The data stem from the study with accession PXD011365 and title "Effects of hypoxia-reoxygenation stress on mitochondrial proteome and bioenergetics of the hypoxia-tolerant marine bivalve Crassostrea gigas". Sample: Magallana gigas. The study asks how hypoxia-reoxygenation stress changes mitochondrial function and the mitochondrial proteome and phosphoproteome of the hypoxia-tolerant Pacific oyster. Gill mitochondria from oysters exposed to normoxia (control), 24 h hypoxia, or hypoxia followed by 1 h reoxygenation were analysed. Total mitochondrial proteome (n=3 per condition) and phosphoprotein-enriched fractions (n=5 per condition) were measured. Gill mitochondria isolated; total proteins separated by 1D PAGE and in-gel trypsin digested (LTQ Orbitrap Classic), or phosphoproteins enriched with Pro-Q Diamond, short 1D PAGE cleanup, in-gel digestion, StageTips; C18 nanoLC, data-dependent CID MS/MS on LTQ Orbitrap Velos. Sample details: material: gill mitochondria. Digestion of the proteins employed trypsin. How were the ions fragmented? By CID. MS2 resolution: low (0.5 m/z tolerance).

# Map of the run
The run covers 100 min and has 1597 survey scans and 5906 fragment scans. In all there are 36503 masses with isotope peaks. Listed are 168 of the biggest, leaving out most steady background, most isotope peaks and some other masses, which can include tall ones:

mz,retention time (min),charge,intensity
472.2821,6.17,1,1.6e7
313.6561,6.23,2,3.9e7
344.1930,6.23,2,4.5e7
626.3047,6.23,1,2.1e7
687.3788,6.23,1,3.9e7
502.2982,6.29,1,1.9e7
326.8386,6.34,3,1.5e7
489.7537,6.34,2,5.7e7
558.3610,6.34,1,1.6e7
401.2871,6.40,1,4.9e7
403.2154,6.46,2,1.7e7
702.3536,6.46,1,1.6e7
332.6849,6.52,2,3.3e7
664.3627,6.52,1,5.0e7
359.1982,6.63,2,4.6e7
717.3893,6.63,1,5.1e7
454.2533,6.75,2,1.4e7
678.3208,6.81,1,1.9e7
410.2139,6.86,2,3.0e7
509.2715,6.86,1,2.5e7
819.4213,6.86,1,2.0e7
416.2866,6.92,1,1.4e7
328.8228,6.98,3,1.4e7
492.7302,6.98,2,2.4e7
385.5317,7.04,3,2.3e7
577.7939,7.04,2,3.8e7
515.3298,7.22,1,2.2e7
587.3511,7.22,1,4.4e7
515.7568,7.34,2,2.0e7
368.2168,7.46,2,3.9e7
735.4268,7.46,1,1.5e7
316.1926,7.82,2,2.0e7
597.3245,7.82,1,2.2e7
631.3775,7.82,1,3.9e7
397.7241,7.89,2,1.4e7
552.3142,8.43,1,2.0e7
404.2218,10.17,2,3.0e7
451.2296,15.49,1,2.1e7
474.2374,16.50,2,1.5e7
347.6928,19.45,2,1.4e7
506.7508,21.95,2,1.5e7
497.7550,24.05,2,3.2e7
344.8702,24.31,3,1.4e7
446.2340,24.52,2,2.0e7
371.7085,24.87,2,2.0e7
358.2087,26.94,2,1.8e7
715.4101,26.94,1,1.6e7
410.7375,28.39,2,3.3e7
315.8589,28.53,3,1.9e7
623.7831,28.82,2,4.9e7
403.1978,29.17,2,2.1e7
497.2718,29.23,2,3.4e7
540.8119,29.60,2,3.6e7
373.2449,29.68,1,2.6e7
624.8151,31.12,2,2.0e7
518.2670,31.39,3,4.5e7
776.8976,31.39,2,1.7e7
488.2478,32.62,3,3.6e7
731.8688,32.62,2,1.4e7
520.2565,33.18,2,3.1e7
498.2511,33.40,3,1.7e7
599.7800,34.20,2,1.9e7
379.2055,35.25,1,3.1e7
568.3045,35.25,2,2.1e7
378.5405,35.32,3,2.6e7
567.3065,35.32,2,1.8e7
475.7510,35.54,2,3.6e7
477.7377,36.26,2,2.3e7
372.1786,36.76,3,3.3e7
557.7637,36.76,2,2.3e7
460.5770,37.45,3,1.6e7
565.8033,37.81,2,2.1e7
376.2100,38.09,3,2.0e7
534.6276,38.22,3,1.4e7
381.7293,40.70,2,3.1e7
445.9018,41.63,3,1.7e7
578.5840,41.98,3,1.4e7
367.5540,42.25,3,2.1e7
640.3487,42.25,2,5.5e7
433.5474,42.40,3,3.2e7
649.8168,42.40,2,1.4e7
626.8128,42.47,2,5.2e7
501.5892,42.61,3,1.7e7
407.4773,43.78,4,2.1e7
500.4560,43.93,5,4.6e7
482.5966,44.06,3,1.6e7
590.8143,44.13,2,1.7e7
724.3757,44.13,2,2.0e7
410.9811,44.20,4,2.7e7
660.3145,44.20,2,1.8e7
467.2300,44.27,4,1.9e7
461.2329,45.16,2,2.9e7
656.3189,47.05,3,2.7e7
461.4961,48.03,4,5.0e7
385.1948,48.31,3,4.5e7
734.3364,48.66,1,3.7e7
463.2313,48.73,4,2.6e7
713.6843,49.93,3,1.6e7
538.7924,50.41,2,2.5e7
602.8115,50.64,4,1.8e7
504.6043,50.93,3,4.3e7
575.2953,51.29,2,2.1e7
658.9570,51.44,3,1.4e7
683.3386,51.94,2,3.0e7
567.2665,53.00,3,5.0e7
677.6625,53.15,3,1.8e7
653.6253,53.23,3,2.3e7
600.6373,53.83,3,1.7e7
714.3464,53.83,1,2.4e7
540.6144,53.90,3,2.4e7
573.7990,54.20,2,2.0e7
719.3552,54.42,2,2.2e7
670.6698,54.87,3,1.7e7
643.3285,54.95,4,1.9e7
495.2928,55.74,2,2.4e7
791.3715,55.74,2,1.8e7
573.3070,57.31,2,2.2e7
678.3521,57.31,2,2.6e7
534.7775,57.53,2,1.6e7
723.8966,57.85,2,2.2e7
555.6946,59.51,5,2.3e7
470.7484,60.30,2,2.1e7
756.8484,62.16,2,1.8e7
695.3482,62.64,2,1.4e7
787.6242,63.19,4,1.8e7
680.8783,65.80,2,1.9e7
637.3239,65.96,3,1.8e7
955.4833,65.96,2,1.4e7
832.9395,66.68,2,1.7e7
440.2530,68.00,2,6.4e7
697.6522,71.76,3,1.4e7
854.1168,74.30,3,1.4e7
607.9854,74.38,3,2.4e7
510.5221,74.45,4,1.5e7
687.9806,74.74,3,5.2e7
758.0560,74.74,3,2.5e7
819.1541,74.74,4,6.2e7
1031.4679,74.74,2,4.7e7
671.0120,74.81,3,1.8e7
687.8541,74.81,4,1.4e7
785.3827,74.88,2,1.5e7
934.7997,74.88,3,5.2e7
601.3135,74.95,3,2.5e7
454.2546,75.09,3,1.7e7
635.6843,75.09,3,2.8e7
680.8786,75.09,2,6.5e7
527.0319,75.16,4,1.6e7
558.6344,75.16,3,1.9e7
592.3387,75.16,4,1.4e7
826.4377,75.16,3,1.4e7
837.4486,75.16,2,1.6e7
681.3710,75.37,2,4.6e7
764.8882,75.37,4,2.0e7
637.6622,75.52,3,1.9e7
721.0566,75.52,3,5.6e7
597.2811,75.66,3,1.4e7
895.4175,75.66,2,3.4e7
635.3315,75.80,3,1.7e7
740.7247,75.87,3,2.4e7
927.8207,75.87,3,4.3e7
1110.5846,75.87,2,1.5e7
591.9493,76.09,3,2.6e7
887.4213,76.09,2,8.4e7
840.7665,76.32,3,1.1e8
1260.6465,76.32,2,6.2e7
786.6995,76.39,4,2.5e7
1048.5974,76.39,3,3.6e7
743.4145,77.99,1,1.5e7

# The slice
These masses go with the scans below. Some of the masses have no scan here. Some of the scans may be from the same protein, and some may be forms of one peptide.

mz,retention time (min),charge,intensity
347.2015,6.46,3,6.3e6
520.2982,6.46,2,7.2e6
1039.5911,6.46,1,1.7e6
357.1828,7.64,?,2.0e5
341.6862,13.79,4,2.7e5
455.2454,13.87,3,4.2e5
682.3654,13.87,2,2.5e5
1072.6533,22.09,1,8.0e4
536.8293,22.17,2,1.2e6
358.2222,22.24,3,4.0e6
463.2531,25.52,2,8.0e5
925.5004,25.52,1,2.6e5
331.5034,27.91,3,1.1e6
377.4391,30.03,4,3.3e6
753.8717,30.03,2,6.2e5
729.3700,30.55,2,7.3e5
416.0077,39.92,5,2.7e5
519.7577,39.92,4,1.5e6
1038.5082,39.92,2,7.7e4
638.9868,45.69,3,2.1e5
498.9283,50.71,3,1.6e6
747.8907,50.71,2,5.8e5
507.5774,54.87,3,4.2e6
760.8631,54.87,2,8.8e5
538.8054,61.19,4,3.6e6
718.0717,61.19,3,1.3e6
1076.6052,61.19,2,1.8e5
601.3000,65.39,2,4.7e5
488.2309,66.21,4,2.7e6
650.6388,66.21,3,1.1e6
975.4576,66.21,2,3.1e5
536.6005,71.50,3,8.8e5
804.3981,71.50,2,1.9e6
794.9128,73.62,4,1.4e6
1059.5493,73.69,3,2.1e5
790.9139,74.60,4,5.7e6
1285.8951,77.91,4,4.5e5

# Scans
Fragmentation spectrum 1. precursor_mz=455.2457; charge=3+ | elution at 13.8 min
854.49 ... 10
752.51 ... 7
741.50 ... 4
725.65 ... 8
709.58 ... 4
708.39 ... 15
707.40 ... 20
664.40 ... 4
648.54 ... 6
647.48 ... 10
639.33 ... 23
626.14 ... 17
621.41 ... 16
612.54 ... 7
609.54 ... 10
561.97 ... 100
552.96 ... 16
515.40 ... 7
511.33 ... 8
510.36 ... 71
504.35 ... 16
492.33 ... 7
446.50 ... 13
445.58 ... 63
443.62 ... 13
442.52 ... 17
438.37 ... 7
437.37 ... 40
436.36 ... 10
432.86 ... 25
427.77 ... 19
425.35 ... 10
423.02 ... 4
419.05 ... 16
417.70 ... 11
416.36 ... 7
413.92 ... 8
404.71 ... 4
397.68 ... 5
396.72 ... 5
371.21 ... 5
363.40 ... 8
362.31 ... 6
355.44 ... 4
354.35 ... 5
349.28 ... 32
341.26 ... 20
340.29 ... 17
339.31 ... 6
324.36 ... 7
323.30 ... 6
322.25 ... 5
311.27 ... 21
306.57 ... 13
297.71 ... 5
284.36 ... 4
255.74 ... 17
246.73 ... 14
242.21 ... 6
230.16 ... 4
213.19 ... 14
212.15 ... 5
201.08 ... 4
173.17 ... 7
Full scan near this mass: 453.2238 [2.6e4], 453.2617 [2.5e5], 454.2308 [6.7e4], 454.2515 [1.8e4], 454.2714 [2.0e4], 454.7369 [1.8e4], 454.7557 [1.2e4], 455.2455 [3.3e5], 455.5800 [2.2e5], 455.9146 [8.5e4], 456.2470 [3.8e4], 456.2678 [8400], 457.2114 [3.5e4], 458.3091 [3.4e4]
Suggested sequence: LKDTGPIEPEHK
Chance of being right: 0.99
Protein: Ras-related protein Rab-6B (CGI_10018089, K1R4F7, Magallana gigas)
Ions assigned: {"y10++": 561.97, "y4": 510.36, "y5": 639.33, "b7-H2O": 707.40, "b8++": 427.77, "y11++": 626.14, "y4++": 255.74, "y10-H2O++": 552.96, "y9++": 504.35, "b6++": 306.57, "y11+++": 417.70, "b11++": 609.54, "b8": 854.49, "y7++": 425.35, "b7++": 363.40, "y4 isotope": 511.33, "y6": 752.51, "y4-H2O": 492.33, "b5": 515.40, "b2": 242.21}

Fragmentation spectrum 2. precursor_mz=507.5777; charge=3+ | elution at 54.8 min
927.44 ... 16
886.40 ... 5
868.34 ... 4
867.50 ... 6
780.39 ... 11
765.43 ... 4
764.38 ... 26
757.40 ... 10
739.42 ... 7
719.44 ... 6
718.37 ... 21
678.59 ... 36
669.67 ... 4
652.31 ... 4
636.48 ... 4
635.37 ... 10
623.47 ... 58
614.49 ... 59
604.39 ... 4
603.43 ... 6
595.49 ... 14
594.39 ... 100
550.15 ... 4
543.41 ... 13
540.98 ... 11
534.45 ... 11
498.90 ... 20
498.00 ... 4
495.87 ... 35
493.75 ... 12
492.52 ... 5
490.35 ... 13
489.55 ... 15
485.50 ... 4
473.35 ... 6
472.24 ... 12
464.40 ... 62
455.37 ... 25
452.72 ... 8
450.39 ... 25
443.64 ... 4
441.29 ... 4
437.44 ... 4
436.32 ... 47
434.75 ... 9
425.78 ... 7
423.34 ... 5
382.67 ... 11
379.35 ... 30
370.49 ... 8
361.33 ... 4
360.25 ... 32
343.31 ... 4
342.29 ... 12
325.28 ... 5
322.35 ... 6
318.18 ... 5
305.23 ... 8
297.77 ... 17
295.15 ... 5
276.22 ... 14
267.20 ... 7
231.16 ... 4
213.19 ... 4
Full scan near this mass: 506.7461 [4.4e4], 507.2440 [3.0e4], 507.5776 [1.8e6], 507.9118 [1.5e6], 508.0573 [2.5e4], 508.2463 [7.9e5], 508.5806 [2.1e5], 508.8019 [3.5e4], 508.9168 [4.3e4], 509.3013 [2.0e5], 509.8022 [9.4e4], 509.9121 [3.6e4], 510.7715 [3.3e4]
Suggested sequence: FKFPDEYSANRF
Chance of being right: 0.99
Protein: Signal peptidase complex subunit 3 (CGI_10015014, K1P9Q2, Magallana gigas)
Ions assigned: {"y5": 594.39, "b7++": 464.40, "y10-H2O++": 614.49, "y10++": 623.47, "y3": 436.32, "b11++": 678.59, "y6++": 379.35, "b6": 764.38, "b7-H2O++": 455.37, "b8-H2O++": 498.90, "y5++": 297.77, "b7": 927.44, "y5 isotope": 595.49, "b2": 276.22, "b9++": 543.41, "b9-H2O++": 534.45, "y9-H2O++": 540.98, "b6++": 382.67, "y6": 757.40, "b5": 635.37, "y7-H2O++": 434.75, "y2-NH3": 305.23, "y6-H2O": 739.42, "y2": 322.35, "b3": 423.34, "b5++": 318.18, "y7": 886.40, "y3 isotope": 437.44, "b5 isotope": 636.48, "b6 isotope": 765.43}

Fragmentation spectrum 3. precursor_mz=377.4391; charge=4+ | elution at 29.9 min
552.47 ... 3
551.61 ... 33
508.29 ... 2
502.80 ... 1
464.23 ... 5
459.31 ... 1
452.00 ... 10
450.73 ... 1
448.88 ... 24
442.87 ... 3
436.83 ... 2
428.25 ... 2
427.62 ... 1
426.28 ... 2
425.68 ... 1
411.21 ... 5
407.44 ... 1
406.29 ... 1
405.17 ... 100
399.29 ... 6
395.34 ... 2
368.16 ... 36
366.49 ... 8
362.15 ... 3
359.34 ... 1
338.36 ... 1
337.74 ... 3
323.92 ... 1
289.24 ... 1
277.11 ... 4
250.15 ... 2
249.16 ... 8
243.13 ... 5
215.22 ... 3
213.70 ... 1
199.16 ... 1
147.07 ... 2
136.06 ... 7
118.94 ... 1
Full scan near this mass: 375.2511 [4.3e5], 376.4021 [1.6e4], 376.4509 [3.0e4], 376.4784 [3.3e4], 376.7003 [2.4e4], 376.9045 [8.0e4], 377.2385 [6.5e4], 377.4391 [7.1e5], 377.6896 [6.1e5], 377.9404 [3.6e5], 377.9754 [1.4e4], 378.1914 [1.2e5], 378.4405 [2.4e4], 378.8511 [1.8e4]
Suggested sequence: YLEPSKDFTHNR
Chance of being right: 0.99
Protein: Uncharacterized protein (A0A8W8IAP3, Magallana gigas)
Ions assigned: {"y9+++": 368.16, "y9++": 551.61, "y11+++": 448.88, "a2": 249.16, "b2": 277.11, "y5++": 337.74, "y3": 426.28}

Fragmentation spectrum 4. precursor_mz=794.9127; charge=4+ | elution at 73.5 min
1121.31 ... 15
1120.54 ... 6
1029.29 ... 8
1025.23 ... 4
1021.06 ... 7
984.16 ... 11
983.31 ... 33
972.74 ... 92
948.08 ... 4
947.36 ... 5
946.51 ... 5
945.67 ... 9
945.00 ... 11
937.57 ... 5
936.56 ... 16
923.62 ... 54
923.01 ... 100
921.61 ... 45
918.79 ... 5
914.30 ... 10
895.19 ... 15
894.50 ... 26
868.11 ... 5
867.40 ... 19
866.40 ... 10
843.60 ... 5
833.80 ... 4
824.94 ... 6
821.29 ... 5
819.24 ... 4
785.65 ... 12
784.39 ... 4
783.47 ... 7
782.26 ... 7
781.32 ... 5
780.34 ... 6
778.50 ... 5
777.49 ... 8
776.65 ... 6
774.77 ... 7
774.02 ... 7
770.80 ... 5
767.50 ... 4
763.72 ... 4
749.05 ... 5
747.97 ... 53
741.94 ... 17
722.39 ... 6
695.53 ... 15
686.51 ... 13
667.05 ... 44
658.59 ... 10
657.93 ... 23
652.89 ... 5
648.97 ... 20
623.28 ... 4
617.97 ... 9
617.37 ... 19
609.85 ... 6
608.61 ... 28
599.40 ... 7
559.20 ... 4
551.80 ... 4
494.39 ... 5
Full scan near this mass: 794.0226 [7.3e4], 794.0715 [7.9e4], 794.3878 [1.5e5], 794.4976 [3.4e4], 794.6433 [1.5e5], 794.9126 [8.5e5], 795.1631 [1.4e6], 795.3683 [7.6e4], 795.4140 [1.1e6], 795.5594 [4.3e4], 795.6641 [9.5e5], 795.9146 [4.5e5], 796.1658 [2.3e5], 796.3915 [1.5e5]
Suggested sequence: LHLQTEVDPSLVGGM(ox)TVTIGDKFIDM(ox)SLK
Chance of being right: 0.90
Protein: Oligomycin sensitivity conferral protein (A0A8W8J504, Magallana gigas)
Ions assigned: {"y17++": 923.01, "y18++": 972.74, "y21+++": 747.97, "b12++": 667.05, "y16++": 894.50, "y18+++": 648.97, "b11++": 617.37, "y13++ or y21-H2O+++": 741.94, "b8": 936.56, "y21++": 1121.31, "b13++": 695.53, "y19+++ or b13-H2O++": 686.51, "y15++": 866.40, "y19++": 1029.29, "b10": 1120.54, "b8 isotope": 937.57, "y4": 494.39, "b18++": 948.08}

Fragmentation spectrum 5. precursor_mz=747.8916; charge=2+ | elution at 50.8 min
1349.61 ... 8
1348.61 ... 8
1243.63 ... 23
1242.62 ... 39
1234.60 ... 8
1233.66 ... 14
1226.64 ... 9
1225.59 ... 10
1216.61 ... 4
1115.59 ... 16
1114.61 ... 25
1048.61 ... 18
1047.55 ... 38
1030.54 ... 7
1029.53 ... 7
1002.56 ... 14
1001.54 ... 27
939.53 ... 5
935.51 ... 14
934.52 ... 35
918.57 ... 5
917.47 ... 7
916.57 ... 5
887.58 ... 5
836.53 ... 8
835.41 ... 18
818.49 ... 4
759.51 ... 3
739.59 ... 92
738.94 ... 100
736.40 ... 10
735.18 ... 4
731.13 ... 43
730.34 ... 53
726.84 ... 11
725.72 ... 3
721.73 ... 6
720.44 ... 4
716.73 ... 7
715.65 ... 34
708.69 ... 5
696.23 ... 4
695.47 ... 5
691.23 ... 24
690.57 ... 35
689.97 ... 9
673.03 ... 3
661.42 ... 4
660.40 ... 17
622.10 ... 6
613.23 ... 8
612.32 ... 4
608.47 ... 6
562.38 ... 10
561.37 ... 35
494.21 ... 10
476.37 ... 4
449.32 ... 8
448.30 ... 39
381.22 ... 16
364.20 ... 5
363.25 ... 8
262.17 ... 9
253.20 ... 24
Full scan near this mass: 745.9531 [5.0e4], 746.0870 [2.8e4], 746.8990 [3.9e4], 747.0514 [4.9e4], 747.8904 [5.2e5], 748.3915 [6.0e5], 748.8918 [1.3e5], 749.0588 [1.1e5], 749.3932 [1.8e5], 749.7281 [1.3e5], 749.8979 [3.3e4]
Suggested sequence: DHQLNQVVIWDK
Chance of being right: 0.99
Protein: Signal peptidase complex subunit 3 (CGI_10015014, K1P9Q2, Magallana gigas)
Ions assigned: {"p-H2O++": 738.94, "y3": 448.30, "y10": 1242.62, "b9": 1047.55, "b8": 934.52, "y4": 561.37, "y11++": 690.57, "y8": 1001.54, "y9": 1114.61, "b2": 253.20, "y10 isotope": 1243.63, "b7": 835.41, "b9 isotope": 1048.61, "y5": 660.40, "b3": 381.22, "y9 isotope": 1115.59, "b10": 1233.66, "b8 isotope": 935.51, "y8 isotope": 1002.56, "y10-NH3": 1225.59, "b6": 736.40, "y4 isotope": 562.38, "b4": 494.21, "y2": 262.17, "y10-NH3 isotope": 1226.64, "y3 isotope": 449.32, "b11": 1348.61, "b3-H2O": 363.25, "b7 isotope": 836.53, "b10 isotope": 1234.60, "b11 isotope": 1349.61, "b9-H2O": 1029.53, "b8-NH3": 917.47, "y10++": 622.10, "b8-H2O": 916.57, "y7": 887.58, "b8-NH3 isotope": 918.57, "y5 isotope": 661.42, "b10-NH3": 1216.61, "b4-H2O": 476.37, "b7-NH3": 818.49, "y6": 759.51}

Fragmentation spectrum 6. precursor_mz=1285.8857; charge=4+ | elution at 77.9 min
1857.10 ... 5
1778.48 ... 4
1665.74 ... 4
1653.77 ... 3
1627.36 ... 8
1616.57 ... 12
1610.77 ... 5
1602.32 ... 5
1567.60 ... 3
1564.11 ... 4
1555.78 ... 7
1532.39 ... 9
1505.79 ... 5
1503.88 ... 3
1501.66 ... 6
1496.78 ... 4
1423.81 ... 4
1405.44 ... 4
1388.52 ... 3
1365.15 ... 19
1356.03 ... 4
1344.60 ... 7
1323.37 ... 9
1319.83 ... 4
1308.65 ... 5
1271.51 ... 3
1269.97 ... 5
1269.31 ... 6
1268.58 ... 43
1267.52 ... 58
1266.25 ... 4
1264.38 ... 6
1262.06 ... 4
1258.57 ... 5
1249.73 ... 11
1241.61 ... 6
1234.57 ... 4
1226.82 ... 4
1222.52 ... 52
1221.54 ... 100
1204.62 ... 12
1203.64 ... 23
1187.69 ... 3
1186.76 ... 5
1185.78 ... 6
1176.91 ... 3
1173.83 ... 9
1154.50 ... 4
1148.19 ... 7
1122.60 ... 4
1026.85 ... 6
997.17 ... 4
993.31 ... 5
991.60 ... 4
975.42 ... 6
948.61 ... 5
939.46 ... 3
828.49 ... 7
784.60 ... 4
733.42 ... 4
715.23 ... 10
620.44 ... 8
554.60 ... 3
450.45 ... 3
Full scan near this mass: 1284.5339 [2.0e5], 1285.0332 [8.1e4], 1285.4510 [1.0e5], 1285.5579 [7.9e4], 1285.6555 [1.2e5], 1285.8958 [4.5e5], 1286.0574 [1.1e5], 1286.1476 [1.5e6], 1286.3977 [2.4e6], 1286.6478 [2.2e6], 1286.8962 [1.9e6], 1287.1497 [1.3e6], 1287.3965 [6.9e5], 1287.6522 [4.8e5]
Suggested sequence: unidentified

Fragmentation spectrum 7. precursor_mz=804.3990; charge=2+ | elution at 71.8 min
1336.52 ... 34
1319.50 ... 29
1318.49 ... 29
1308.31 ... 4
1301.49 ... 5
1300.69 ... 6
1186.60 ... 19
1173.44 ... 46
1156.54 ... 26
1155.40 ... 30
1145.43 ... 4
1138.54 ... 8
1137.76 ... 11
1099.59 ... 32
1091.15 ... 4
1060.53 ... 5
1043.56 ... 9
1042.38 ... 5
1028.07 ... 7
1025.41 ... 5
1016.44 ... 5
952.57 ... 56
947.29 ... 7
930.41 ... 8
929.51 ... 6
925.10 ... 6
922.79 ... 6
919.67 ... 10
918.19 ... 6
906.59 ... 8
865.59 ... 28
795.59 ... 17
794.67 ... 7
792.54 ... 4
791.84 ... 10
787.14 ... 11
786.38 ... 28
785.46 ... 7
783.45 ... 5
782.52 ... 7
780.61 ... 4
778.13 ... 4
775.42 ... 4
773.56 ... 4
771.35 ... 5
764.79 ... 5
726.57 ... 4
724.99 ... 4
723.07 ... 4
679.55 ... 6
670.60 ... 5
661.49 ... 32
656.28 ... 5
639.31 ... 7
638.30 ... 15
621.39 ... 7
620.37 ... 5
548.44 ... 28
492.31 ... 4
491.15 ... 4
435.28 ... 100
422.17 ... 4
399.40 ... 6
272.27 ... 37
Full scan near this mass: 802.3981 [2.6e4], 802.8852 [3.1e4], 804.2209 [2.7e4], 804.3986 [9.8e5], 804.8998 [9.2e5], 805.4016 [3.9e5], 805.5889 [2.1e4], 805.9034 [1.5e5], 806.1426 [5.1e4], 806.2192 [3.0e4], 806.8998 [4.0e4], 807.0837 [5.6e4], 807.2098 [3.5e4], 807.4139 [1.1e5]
Suggested sequence: YSGNSFSGFLLYPR
Chance of being right: 0.99
Protein: C1q domain-containing protein (A0A8W8NTR4, Magallana gigas)
Ions assigned: {"y3": 435.28, "y8": 952.57, "b11": 1173.44, "y2": 272.27, "b12": 1336.52, "y5": 661.49, "y9": 1099.59, "b12-NH3": 1319.50, "b12-H2O": 1318.49, "y4": 548.44, "y7": 865.59, "y10": 1186.60, "p-H2O++": 795.59, "b6-H2O": 638.30, "b10-NH3": 1043.56, "b9-NH3": 930.41, "b9": 947.29, "y11": 1300.69, "b9-H2O": 929.51, "y12++": 679.55, "b10": 1060.53, "b6": 656.28, "b10-H2O": 1042.38, "y13++": 723.07, "b4": 422.17, "b5-NH3": 492.31, "b5-H2O": 491.15}

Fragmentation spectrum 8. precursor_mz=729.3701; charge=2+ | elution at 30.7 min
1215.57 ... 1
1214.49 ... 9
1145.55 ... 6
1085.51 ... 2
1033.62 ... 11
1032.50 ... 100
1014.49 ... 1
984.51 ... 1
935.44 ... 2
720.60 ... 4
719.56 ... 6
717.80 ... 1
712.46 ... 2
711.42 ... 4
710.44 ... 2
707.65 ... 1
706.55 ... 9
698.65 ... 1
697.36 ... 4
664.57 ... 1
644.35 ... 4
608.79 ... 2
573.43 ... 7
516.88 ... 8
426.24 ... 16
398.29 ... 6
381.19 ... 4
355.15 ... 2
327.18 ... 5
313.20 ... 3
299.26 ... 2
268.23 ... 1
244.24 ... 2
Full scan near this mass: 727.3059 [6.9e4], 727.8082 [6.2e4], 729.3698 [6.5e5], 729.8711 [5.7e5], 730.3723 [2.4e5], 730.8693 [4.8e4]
Suggested sequence: VAAALPGM(ox)EQTEPK
Chance of being right: 0.99
Protein: Ras-related protein Rab-6B (CGI_10018089, K1R4F7, Magallana gigas)
Ions assigned: {"y9": 1032.50, "b5": 426.24, "y9 isotope": 1033.62, "b12": 1214.49, "y9++": 516.88, "y10++": 573.43, "a5": 398.29, "y10": 1145.55, "y12++": 644.35, "b4": 313.20, "y2": 244.24, "y3-H2O": 355.15, "y11++": 608.79, "b11": 1085.51, "y9-H2O": 1014.49, "b12 isotope": 1215.57, "b10": 984.51}

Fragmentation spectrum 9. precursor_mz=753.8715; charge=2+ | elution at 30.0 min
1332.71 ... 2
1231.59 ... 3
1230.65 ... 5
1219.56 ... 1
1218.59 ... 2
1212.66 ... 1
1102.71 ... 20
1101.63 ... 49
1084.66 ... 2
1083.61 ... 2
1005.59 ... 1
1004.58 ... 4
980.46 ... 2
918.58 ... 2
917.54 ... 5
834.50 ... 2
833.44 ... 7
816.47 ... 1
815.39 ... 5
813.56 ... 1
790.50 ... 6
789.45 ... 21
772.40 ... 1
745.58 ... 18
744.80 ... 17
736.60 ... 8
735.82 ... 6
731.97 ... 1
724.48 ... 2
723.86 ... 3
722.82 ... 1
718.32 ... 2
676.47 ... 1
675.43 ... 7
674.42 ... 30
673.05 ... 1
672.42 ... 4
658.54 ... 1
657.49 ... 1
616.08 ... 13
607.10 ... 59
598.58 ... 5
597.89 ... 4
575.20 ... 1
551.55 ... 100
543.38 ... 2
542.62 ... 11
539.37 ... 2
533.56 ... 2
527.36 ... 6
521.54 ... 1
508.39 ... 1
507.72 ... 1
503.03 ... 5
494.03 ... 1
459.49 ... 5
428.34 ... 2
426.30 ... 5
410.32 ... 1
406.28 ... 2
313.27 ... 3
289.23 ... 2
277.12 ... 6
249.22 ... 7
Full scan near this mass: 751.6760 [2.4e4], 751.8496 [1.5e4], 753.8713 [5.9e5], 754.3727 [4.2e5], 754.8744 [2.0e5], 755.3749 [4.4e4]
Same neutral mass as scan 3, at another charge and at about the same time. Recurring here: scan 3's b2, y3 and y9++.
Suggested sequence: YLEPSKDFTHNR
Chance of being right: 0.99
Protein: Uncharacterized protein (A0A8W8IAP3, Magallana gigas)
Ions assigned: {"y9++": 551.55, "y10-H2O++": 607.10, "y9": 1101.63, "y5": 674.42, "y6": 789.45, "y9 isotope": 1102.71, "p-H2O++": 744.80, "y10++": 616.08, "y9-H2O++": 542.62, "b7": 833.44, "a2": 249.22, "y5 isotope": 675.43, "y6 isotope": 790.50, "y4": 527.36, "b2": 277.12, "y7": 917.54, "y7++": 459.49, "y8++": 503.03, "b7-H2O": 815.39, "y3": 426.30, "y10": 1230.65, "y11++": 672.42, "y8": 1004.58, "y10 isotope": 1231.59, "b7 isotope": 834.50, "b11": 1332.71, "b3": 406.28, "b8": 980.46, "y9-NH3": 1084.66, "y2": 289.23, "y7 isotope": 918.58, "y8 isotope": 1005.59}

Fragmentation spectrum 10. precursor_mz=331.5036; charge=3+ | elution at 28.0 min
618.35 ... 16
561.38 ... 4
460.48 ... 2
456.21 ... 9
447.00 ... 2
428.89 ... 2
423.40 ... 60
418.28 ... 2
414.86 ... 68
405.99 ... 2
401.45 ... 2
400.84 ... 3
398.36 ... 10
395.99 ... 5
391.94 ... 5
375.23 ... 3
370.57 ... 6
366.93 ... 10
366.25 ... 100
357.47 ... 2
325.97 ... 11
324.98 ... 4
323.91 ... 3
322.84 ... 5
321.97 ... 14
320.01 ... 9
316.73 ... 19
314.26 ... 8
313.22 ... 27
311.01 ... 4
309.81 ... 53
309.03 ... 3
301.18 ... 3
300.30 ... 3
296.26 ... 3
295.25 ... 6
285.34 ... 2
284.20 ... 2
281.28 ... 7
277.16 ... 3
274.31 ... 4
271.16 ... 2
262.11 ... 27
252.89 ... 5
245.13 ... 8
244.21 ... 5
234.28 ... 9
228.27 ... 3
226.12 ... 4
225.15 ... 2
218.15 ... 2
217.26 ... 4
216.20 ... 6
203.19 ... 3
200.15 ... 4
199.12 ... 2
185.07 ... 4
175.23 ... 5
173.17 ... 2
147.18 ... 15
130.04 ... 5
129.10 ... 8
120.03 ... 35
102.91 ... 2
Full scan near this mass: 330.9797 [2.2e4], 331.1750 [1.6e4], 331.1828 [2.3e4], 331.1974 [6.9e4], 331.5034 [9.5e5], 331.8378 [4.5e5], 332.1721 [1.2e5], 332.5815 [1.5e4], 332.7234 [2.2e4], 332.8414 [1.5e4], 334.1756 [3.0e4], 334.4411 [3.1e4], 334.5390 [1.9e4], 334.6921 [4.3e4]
Suggested sequence: FNIGGGYHK
Chance of being right: 0.99
Protein: C1q domain-containing protein (A0A8W8NTR4, Magallana gigas)
Ions assigned: {"y7++": 366.25, "y8++": 423.40, "y6++": 309.81, "imm. F": 120.03, "b2": 262.11, "y6": 618.35, "y1": 147.18, "a2": 234.28, "y1-H2O": 129.10, "b5++ or b2-NH3": 245.13, "y5++": 281.28, "y5": 561.38, "b3": 375.23, "y2": 284.20}

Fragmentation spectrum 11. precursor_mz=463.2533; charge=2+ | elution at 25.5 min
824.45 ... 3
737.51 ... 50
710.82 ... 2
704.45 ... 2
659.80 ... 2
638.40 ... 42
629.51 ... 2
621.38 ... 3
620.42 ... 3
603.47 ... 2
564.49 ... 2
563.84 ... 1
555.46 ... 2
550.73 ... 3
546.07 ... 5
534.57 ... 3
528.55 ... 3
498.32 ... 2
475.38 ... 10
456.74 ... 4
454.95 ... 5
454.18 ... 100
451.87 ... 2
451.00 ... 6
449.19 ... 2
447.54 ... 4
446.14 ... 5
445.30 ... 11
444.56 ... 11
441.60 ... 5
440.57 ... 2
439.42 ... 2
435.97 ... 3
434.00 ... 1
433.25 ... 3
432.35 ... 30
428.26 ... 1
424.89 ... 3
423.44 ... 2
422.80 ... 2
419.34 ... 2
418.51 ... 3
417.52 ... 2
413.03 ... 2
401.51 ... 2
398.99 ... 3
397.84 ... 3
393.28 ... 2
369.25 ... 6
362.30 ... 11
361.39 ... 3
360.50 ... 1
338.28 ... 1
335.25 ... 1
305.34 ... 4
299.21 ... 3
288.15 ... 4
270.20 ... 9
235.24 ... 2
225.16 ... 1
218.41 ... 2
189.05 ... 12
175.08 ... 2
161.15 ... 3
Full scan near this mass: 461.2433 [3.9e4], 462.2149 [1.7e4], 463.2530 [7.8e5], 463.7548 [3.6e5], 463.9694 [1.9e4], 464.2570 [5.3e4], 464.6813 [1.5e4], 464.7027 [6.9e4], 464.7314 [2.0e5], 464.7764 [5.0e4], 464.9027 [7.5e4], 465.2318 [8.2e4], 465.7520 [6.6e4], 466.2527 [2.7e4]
Suggested sequence: TSVYLGTGK
Chance of being right: 0.99
Protein: Signal peptidase complex subunit 3 (CGI_10015014, K1P9Q2, Magallana gigas)
Ions assigned: {"p-H2O++": 454.18, "y7": 737.51, "y6": 638.40, "b2": 189.05, "y4": 362.30, "y5": 475.38, "b3-H2O": 270.20, "y7++": 369.25, "y3": 305.34, "y8": 824.45, "a2": 161.15, "y6-H2O": 620.42}

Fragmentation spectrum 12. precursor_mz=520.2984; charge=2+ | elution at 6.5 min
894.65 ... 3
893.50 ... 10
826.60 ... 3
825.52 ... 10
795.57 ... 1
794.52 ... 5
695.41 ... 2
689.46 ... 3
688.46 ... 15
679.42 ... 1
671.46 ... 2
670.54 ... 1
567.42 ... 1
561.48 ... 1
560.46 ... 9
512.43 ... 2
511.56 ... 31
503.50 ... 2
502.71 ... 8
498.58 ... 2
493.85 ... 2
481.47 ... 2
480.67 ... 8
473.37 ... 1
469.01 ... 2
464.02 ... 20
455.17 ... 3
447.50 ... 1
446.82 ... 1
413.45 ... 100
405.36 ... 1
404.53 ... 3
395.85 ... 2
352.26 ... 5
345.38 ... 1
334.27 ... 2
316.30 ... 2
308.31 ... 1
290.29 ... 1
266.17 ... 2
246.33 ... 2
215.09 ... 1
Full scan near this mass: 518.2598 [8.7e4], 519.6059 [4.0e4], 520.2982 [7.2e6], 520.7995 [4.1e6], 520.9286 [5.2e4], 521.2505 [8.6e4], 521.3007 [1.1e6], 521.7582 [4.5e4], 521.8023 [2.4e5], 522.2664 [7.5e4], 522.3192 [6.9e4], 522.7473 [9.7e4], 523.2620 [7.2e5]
Suggested sequence: ITHQSQVVK
Chance of being right: 0.99
Protein: C1q domain-containing protein (A0A8W8NTR4, Magallana gigas)
Ions assigned: {"y7++": 413.45, "p-H2O++": 511.56, "y8++": 464.02, "y6": 688.46, "y7": 825.52, "b8": 893.50, "y5": 560.46, "b3": 352.26, "b7": 794.52, "b8 isotope": 894.65, "y7-H2O++": 404.53, "y7 isotope": 826.60, "y6 isotope": 689.46, "y6-NH3": 671.46, "b3-H2O": 334.27, "y5 isotope": 561.48, "b7 isotope": 795.57}

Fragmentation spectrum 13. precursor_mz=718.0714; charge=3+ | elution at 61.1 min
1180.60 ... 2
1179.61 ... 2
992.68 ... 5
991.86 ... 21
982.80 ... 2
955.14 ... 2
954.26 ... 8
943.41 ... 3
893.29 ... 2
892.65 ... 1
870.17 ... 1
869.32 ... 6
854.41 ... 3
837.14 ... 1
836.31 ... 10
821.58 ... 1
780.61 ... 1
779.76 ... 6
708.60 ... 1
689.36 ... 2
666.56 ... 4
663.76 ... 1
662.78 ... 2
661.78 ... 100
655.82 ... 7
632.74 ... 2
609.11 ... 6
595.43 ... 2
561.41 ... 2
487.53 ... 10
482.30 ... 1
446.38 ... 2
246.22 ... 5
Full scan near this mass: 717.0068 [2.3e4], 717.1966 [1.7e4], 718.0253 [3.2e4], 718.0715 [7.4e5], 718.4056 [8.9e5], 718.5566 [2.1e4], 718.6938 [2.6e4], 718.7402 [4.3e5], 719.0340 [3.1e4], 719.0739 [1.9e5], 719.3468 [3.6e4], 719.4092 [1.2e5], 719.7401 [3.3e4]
Suggested sequence: GIPTLIILDKDGNIKDAEAR
Chance of being right: 0.99
Protein: protein-disulfide reductase (CGI_10009812, K1QE20, Magallana gigas)
Ions assigned: {"y18+++": 661.78, "y18++": 991.86, "y9++": 487.53, "y15++": 836.31, "b18++": 954.26, "y14++": 779.76, "y11++": 609.11, "y2": 246.22, "y12++": 666.56, "y17++": 943.41, "b16++": 854.41, "y5": 561.41, "b11": 1179.61, "b6": 595.43, "y6": 689.36, "y18-H2O++": 982.80, "b11 isotope": 1180.60}

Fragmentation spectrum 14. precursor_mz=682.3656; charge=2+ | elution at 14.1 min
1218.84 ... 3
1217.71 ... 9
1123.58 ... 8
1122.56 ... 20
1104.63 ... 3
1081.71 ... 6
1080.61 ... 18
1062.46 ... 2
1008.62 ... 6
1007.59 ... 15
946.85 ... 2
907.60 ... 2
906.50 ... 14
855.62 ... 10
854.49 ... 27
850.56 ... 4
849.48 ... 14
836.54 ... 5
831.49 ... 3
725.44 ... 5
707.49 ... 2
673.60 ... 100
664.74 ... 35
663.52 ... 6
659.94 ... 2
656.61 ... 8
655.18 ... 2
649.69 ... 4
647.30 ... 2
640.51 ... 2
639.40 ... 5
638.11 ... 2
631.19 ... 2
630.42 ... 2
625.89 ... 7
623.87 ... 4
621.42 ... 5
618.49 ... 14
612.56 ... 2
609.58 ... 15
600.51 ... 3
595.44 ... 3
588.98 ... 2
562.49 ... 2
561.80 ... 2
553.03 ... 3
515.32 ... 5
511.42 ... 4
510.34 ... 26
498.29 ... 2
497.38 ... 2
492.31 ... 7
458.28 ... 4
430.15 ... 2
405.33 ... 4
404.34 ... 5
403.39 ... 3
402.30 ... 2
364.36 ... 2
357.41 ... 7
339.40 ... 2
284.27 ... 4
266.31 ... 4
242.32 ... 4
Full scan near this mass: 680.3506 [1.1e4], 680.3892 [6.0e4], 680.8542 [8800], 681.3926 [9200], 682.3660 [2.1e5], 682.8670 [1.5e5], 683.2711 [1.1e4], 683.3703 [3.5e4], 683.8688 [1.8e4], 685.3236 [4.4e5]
The same neutral mass as scan 1, in a different charge state and at about the same time. The peaks in common include that scan's b2, b5, b8, b11++, y4, y5, y10++ and y11++.
Suggested sequence: LKDTGPIEPEHK
Chance of being right: 0.99
Protein: Ras-related protein Rab-6B (CGI_10018089, K1R4F7, Magallana gigas)
Ions assigned: {"p-H2O++": 673.60, "b8": 854.49, "y4": 510.34, "y10": 1122.56, "b10": 1080.61, "b11++": 609.58, "y9": 1007.59, "y7": 849.48, "y8": 906.50, "b8 isotope": 855.62, "b11": 1217.71, "y10 isotope": 1123.58, "y4-H2O": 492.31, "y11++": 625.89, "b10 isotope": 1081.71, "y9 isotope": 1008.62, "b5": 515.32, "y5-H2O": 621.42, "b7": 725.44, "b8-H2O": 836.54, "y5": 639.40, "y2": 284.27, "y4 isotope": 511.42, "b2": 242.32, "b4": 458.28, "y7 isotope": 850.56, "b11 isotope": 1218.84, "y7-H2O": 831.49, "y10-H2O": 1104.63, "b6-NH3": 595.44, "y5 isotope": 640.51, "b5-H2O": 497.38, "y10++": 561.80, "y8 isotope": 907.60, "b7-H2O": 707.49}

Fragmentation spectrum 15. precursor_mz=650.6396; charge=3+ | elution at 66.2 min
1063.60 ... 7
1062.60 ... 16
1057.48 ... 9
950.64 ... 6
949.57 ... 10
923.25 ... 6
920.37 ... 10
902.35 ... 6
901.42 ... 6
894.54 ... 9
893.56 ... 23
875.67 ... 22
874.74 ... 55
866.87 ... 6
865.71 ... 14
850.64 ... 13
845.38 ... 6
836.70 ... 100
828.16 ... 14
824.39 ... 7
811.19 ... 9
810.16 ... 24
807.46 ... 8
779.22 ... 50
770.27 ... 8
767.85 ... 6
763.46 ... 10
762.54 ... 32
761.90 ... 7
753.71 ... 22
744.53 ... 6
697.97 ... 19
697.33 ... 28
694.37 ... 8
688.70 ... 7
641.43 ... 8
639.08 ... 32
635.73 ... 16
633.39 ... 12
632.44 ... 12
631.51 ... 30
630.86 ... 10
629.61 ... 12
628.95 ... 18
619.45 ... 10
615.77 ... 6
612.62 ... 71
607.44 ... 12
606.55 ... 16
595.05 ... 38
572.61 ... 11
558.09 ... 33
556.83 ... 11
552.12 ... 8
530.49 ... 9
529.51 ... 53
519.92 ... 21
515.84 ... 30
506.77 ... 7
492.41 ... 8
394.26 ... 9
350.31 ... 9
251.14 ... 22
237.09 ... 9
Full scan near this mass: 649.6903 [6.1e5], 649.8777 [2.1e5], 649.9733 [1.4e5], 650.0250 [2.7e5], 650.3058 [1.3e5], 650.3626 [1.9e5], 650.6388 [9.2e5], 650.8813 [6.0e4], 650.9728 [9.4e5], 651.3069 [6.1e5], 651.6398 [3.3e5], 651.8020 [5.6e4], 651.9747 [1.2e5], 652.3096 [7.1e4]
Suggested sequence: DYDYHLLHMMTNLQR
Chance of being right: 0.99
Protein: C1q domain-containing protein (A0A8W8NTR4, Magallana gigas)
Ions assigned: {"y13++": 836.70, "y14+++": 612.62, "b8++": 529.51, "y12++": 779.22, "b9++": 595.05, "y13+++": 558.09, "y6": 762.54, "y5": 631.51, "y8++": 515.84, "y11++": 697.33, "y7": 893.56, "a2": 251.14, "y12+++": 519.92, "y10++": 628.95, "y5 isotope": 632.44, "y9++": 572.61, "y6 isotope": 763.46, "b7": 920.37, "b8": 1057.48, "y7 isotope": 894.54, "b3": 394.26, "b6": 807.46, "b5": 694.37, "b13++": 824.39, "y11-H2O++": 688.70, "y6-H2O": 744.53, "b12++": 767.85}

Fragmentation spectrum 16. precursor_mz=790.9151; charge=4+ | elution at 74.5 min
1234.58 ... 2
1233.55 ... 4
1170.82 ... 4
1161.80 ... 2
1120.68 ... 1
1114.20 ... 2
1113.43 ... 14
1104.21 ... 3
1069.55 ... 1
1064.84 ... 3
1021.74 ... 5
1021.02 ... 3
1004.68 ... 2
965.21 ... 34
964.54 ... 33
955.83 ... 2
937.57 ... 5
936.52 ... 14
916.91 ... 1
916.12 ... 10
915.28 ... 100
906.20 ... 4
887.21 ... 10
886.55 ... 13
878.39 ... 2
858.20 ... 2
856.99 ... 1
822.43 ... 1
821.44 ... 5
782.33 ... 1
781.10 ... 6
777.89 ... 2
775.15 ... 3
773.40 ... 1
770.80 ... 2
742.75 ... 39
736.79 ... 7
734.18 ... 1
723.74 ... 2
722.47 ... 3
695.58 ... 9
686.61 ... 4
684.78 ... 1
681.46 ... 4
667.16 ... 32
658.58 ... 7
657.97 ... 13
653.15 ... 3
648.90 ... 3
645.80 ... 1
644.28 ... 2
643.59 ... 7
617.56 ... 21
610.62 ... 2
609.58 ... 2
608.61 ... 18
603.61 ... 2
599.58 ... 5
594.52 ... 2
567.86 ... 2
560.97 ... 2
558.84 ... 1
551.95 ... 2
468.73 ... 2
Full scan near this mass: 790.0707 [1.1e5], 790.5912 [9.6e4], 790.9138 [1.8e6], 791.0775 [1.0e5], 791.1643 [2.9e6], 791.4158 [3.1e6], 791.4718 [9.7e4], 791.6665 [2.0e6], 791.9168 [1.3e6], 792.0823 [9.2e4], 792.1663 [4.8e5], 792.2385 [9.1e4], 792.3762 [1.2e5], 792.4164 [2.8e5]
Relative to scan 4, the neutral mass is about 15.99 Da lighter. The peaks in common include that scan's b8, b11++, b12++ and b13++. Moved by the same mass, divided by the ion's charge: that scan's y15++ to 858.20, y16++ to 886.55, y17++ to 915.28, y18++ to 964.54, y19++ to 1021.02.
Suggested sequence: LHLQTEVDPSLVGGM(ox)TVTIGDKFIDMSLK
Chance of being right: 0.55
Close rivals: LHLQTEVDPSLVGGMTVTIGDKFIDM(ox)SLK, probability 0.35
The doubt is over which residue is modified.
Protein: Oligomycin sensitivity conferral protein (A0A8W8J504, Magallana gigas)
Ions assigned (best match): {"y17++": 915.28, "y21+++": 742.75, "y18++": 964.54, "b12++": 667.16, "b11++": 617.56, "b11-H2O++": 608.61, "y21++": 1113.43, "b8": 936.52, "y16++": 886.55, "b12-H2O++": 657.97, "b13++": 695.58, "b8 isotope": 937.57, "b7": 821.44, "y22++": 1170.82, "b11": 1233.55, "y20++": 1064.84, "b6": 722.47, "y21-H2O++": 1104.21, "y19++": 1021.02, "y15++": 858.20, "b11 isotope": 1234.58, "b7 isotope": 822.43}

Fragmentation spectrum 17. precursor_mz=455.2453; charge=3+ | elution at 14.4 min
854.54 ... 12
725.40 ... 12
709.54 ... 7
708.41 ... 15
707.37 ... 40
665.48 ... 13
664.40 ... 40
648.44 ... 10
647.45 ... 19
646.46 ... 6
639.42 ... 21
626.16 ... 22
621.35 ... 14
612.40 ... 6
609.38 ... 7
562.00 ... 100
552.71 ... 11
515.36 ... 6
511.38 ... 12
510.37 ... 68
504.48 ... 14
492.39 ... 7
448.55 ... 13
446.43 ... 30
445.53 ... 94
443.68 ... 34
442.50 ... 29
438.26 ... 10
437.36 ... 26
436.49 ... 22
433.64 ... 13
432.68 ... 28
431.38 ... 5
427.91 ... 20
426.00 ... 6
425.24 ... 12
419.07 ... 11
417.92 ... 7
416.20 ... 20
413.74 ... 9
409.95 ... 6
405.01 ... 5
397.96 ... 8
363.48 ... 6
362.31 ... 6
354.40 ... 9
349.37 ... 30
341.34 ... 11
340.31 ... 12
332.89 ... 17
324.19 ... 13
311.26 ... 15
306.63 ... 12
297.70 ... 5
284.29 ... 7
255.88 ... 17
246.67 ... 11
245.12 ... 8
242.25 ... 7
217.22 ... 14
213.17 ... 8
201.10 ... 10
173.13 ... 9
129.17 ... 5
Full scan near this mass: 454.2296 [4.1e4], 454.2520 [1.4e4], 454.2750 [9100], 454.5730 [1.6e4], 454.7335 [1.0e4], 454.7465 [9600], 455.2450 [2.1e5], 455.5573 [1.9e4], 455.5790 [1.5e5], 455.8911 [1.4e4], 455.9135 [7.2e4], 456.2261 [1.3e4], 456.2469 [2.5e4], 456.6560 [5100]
The same precursor as scan 1. Recurring here: scan 1's b11++, y4, y4++, y5, y7++, y9++, y10++ and y11++.
Suggested sequence: LKDTGPIEPEHK
Chance of being right: 0.99
Protein: Ras-related protein Rab-6B (CGI_10018089, K1R4F7, Magallana gigas)
Ions assigned: {"y10++": 562.00, "y4": 510.37, "b7-H2O": 707.37, "y11++": 626.16, "y5": 639.42, "b8++": 427.91, "y4++": 255.88, "b7-H2O isotope": 708.41, "y9++": 504.48, "y5-H2O": 621.35, "y7++": 425.24, "b6++": 306.63, "b8": 854.54, "y4 isotope": 511.38, "b7": 725.40, "b7-H2O++": 354.40, "b11++": 609.38, "y2": 284.29, "y4-H2O": 492.39, "b2": 242.25, "b7++": 363.48, "b6": 612.40, "b5": 515.36, "y1-H2O": 129.17, "b6-H2O++": 297.70}

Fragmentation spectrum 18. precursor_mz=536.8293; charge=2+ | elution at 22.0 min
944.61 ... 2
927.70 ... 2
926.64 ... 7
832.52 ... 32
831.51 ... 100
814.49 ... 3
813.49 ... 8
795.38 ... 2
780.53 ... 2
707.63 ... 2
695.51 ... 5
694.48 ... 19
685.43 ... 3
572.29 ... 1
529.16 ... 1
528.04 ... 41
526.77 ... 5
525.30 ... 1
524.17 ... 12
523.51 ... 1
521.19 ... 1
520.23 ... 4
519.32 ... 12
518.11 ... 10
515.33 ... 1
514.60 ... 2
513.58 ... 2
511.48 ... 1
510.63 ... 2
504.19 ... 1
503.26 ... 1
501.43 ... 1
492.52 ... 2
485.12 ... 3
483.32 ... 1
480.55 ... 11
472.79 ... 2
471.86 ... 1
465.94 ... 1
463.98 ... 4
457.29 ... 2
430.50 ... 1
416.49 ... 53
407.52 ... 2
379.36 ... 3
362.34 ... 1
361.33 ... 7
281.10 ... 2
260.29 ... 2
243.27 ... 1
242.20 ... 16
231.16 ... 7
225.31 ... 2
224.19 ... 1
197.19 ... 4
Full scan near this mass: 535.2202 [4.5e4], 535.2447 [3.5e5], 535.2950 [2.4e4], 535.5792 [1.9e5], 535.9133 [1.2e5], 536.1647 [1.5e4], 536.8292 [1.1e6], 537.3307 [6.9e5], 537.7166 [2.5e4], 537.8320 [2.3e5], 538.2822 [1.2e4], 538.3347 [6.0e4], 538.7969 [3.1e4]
Suggested sequence: IKHYTGILK
Chance of being right: 0.98
Protein: Oligomycin sensitivity conferral protein (A0A8W8J504, Magallana gigas)
Ions assigned: {"y7": 831.51, "y7++": 416.49, "p-H2O++": 528.04, "y7 isotope": 832.52, "y6": 694.48, "b2": 242.20, "y8++": 480.55, "b8": 926.64, "b3-H2O": 361.33, "y6 isotope": 695.51, "b8++": 463.98, "b3": 379.36, "b8 isotope": 927.70}

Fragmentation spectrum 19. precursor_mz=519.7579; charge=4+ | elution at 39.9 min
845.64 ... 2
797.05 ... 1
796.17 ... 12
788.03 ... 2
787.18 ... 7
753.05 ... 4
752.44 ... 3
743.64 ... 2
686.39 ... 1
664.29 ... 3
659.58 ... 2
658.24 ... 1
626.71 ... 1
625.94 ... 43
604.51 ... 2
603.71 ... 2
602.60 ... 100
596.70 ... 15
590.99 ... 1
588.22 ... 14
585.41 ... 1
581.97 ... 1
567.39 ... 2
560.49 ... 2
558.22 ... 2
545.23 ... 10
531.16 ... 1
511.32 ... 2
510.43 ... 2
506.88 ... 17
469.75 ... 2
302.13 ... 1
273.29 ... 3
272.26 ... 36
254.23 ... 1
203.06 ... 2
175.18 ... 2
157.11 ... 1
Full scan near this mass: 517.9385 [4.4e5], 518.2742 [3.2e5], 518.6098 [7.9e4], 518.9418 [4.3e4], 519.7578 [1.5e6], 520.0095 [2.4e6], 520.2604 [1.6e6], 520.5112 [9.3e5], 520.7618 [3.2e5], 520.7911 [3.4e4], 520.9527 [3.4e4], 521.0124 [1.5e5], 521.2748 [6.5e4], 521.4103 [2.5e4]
Suggested sequence: KGDHVNVMTHPTWSVDPR
Chance of being right: 0.90
Protein: a variant or close relative of C1q domain-containing protein (A0A8W8NTR4, Magallana gigas)
Ions assigned: {"b16+++": 602.60, "y2": 272.26, "b16-H2O+++ or b16-NH3+++": 596.70, "b14++": 796.17, "b13++": 752.44, "y11++": 664.29, "b10++": 560.49, "b15++": 845.64}

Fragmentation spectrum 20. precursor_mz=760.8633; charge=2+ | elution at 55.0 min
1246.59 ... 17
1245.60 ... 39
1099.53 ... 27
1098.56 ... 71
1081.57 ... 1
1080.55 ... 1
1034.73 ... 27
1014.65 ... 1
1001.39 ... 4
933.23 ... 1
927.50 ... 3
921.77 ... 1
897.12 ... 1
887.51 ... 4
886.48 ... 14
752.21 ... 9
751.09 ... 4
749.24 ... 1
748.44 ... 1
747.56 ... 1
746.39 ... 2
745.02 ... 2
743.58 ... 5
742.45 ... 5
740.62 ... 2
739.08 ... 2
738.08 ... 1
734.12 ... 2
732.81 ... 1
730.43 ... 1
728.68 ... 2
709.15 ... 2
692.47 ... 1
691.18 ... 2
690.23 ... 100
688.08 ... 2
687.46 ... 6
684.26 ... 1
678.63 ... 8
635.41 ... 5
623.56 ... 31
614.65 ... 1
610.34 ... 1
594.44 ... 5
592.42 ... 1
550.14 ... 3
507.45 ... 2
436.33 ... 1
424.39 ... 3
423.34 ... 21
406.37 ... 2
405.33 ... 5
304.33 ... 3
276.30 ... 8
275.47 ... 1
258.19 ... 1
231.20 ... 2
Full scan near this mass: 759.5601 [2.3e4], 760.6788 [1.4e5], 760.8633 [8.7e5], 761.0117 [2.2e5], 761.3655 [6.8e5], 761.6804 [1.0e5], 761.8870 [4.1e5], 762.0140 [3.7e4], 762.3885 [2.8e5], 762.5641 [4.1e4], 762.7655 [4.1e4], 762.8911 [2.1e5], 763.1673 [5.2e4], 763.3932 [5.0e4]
The same neutral mass as scan 2, in a different charge state and at about the same time. Shared peaks include scan 2's b2, b3, b5, b7, y3, y5, y7 and y10++.
Suggested sequence: FKFPDEYSANRF
Chance of being right: 0.99
Protein: Signal peptidase complex subunit 3 (CGI_10015014, K1P9Q2, Magallana gigas)
Ions assigned: {"y9": 1098.56, "y10": 1245.60, "y10++": 623.56, "y9 isotope": 1099.53, "b3": 423.34, "y10 isotope": 1246.59, "y7": 886.48, "p-H2O++": 752.21, "b2": 276.30, "y11++": 687.46, "b3-H2O": 405.33, "y5": 594.44, "b5": 635.41, "y7 isotope": 887.51, "y8": 1001.39, "b3 isotope": 424.39, "y2-H2O": 304.33, "b7": 927.50, "y3": 436.33}

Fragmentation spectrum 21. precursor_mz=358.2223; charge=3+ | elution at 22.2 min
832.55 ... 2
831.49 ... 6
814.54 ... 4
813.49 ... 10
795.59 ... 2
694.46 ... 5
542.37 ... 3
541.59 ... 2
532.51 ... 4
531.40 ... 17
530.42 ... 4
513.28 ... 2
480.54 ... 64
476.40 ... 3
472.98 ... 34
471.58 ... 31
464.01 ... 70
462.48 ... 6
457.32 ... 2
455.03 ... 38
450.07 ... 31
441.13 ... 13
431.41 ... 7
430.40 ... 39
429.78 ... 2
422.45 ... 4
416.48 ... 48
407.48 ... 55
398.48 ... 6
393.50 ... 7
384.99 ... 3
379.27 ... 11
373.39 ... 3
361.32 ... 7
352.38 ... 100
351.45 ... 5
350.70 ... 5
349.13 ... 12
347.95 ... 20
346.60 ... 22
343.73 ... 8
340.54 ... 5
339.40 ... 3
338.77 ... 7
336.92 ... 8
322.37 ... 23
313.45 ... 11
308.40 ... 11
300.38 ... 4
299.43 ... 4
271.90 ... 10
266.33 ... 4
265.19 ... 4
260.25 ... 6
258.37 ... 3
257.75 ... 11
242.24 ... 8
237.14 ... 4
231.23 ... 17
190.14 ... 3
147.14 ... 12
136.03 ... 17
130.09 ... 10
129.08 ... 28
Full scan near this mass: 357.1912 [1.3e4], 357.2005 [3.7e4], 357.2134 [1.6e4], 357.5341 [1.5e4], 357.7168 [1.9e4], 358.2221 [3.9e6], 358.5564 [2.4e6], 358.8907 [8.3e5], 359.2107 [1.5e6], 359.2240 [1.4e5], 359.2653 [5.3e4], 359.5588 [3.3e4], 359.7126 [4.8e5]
Same neutral mass as scan 18, in a different charge state and at about the same time. Recurring here: that scan's b2, b3, b8++, y6, y7, y7++ and y8++.
Suggested sequence: IKHYTGILK
Chance of being right: 0.99
Protein: Oligomycin sensitivity conferral protein (A0A8W8J504, Magallana gigas)
Ions assigned: {"p-H2O+++": 352.38, "b8++": 464.01, "y8++": 480.54, "b7++": 407.48, "y7++": 416.48, "y4": 430.40, "b8-H2O++": 455.03, "y1-H2O": 129.08, "b5++": 322.37, "y6++": 347.95, "y5": 531.40, "imm. Y": 136.03, "y1": 147.14, "b5-H2O++": 313.45, "b3": 379.27, "b7": 813.49, "b2": 242.24, "y4 isotope": 431.41, "b3-H2O": 361.32, "y2": 260.25, "y7": 831.49, "y6": 694.46, "b6++": 350.70, "b7 isotope": 814.54, "y5 isotope": 532.51, "y3": 373.39, "b4": 542.37, "y7 isotope": 832.55}

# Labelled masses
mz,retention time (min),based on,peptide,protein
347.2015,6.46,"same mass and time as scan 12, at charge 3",ITHQSQVVK,C1q domain-containing protein (A0A8W8NTR4)
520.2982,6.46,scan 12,ITHQSQVVK,C1q domain-containing protein (A0A8W8NTR4)
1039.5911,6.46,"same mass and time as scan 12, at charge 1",ITHQSQVVK,C1q domain-containing protein (A0A8W8NTR4)
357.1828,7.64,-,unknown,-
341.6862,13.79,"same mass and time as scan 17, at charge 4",LKDTGPIEPEHK,Ras-related protein Rab-6B (K1R4F7)
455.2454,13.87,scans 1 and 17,LKDTGPIEPEHK,Ras-related protein Rab-6B (K1R4F7)
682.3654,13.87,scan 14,LKDTGPIEPEHK,Ras-related protein Rab-6B (K1R4F7)
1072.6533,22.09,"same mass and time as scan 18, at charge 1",IKHYTGILK,Oligomycin sensitivity conferral protein (A0A8W8J504)
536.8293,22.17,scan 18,IKHYTGILK,Oligomycin sensitivity conferral protein (A0A8W8J504)
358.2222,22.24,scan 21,IKHYTGILK,Oligomycin sensitivity conferral protein (A0A8W8J504)
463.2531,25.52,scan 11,TSVYLGTGK,Signal peptidase complex subunit 3 (K1P9Q2)
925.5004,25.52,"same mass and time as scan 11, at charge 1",TSVYLGTGK,Signal peptidase complex subunit 3 (K1P9Q2)
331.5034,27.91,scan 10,FNIGGGYHK,C1q domain-containing protein (A0A8W8NTR4)
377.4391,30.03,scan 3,YLEPSKDFTHNR,Uncharacterized protein (A0A8W8IAP3)
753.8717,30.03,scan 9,YLEPSKDFTHNR,Uncharacterized protein (A0A8W8IAP3)
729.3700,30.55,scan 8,VAAALPGM(ox)EQTEPK,Ras-related protein Rab-6B (K1R4F7)
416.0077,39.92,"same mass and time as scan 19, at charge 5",KGDHVNVMTHPTWSVDPR,a variant or close relative of C1q domain-containing protein (A0A8W8NTR4)
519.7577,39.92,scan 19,KGDHVNVMTHPTWSVDPR,a variant or close relative of C1q domain-containing protein (A0A8W8NTR4)
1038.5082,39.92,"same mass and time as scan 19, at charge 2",KGDHVNVMTHPTWSVDPR,a variant or close relative of C1q domain-containing protein (A0A8W8NTR4)
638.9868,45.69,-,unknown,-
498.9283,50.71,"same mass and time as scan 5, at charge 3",DHQLNQVVIWDK,Signal peptidase complex subunit 3 (K1P9Q2)
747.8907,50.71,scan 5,DHQLNQVVIWDK,Signal peptidase complex subunit 3 (K1P9Q2)
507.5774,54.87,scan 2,FKFPDEYSANRF,Signal peptidase complex subunit 3 (K1P9Q2)
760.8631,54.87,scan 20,FKFPDEYSANRF,Signal peptidase complex subunit 3 (K1P9Q2)
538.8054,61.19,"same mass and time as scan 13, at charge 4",GIPTLIILDKDGNIKDAEAR,protein-disulfide reductase (K1QE20)
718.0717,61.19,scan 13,GIPTLIILDKDGNIKDAEAR,protein-disulfide reductase (K1QE20)
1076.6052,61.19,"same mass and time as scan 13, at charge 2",GIPTLIILDKDGNIKDAEAR,protein-disulfide reductase (K1QE20)
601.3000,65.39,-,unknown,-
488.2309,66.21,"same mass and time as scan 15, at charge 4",DYDYHLLHMMTNLQR,C1q domain-containing protein (A0A8W8NTR4)
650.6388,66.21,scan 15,DYDYHLLHMMTNLQR,C1q domain-containing protein (A0A8W8NTR4)
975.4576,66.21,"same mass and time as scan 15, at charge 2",DYDYHLLHMMTNLQR,C1q domain-containing protein (A0A8W8NTR4)
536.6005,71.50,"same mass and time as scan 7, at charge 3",YSGNSFSGFLLYPR,C1q domain-containing protein (A0A8W8NTR4)
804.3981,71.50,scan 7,YSGNSFSGFLLYPR,C1q domain-containing protein (A0A8W8NTR4)
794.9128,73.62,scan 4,LHLQTEVDPSLVGGM(ox)TVTIGDKFIDM(ox)SLK,Oligomycin sensitivity conferral protein (A0A8W8J504)
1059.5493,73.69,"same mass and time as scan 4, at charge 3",LHLQTEVDPSLVGGM(ox)TVTIGDKFIDM(ox)SLK,Oligomycin sensitivity conferral protein (A0A8W8J504)
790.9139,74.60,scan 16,LHLQTEVDPSLVGGM(ox)TVTIGDKFIDMSLK (site uncertain),Oligomycin sensitivity conferral protein (A0A8W8J504)
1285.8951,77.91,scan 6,unknown,-

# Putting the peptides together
- Scans 1, 8, 14 and 17: 2 peptides of Ras-related protein Rab-6B (CGI_10018089, K1R4F7, Magallana gigas). These scans cover residues 170-183 and 192-203 of its 209 residues.
- Scans 2, 5, 11 and 20: 3 peptides of Signal peptidase complex subunit 3 (CGI_10015014, K1P9Q2, Magallana gigas). These scans cover residues 37-45, 97-108 and 168-179 of its 179 residues.
- Scans 4, 16, 18 and 21: 2 peptides of Oligomycin sensitivity conferral protein (A0A8W8J504, Magallana gigas). These scans cover residues 167-195 and 198-206 of its 210 residues.
- Scans 7, 10, 12, 15 and 19: 5 peptides of C1q domain-containing protein (A0A8W8NTR4, Magallana gigas) or of its close relatives.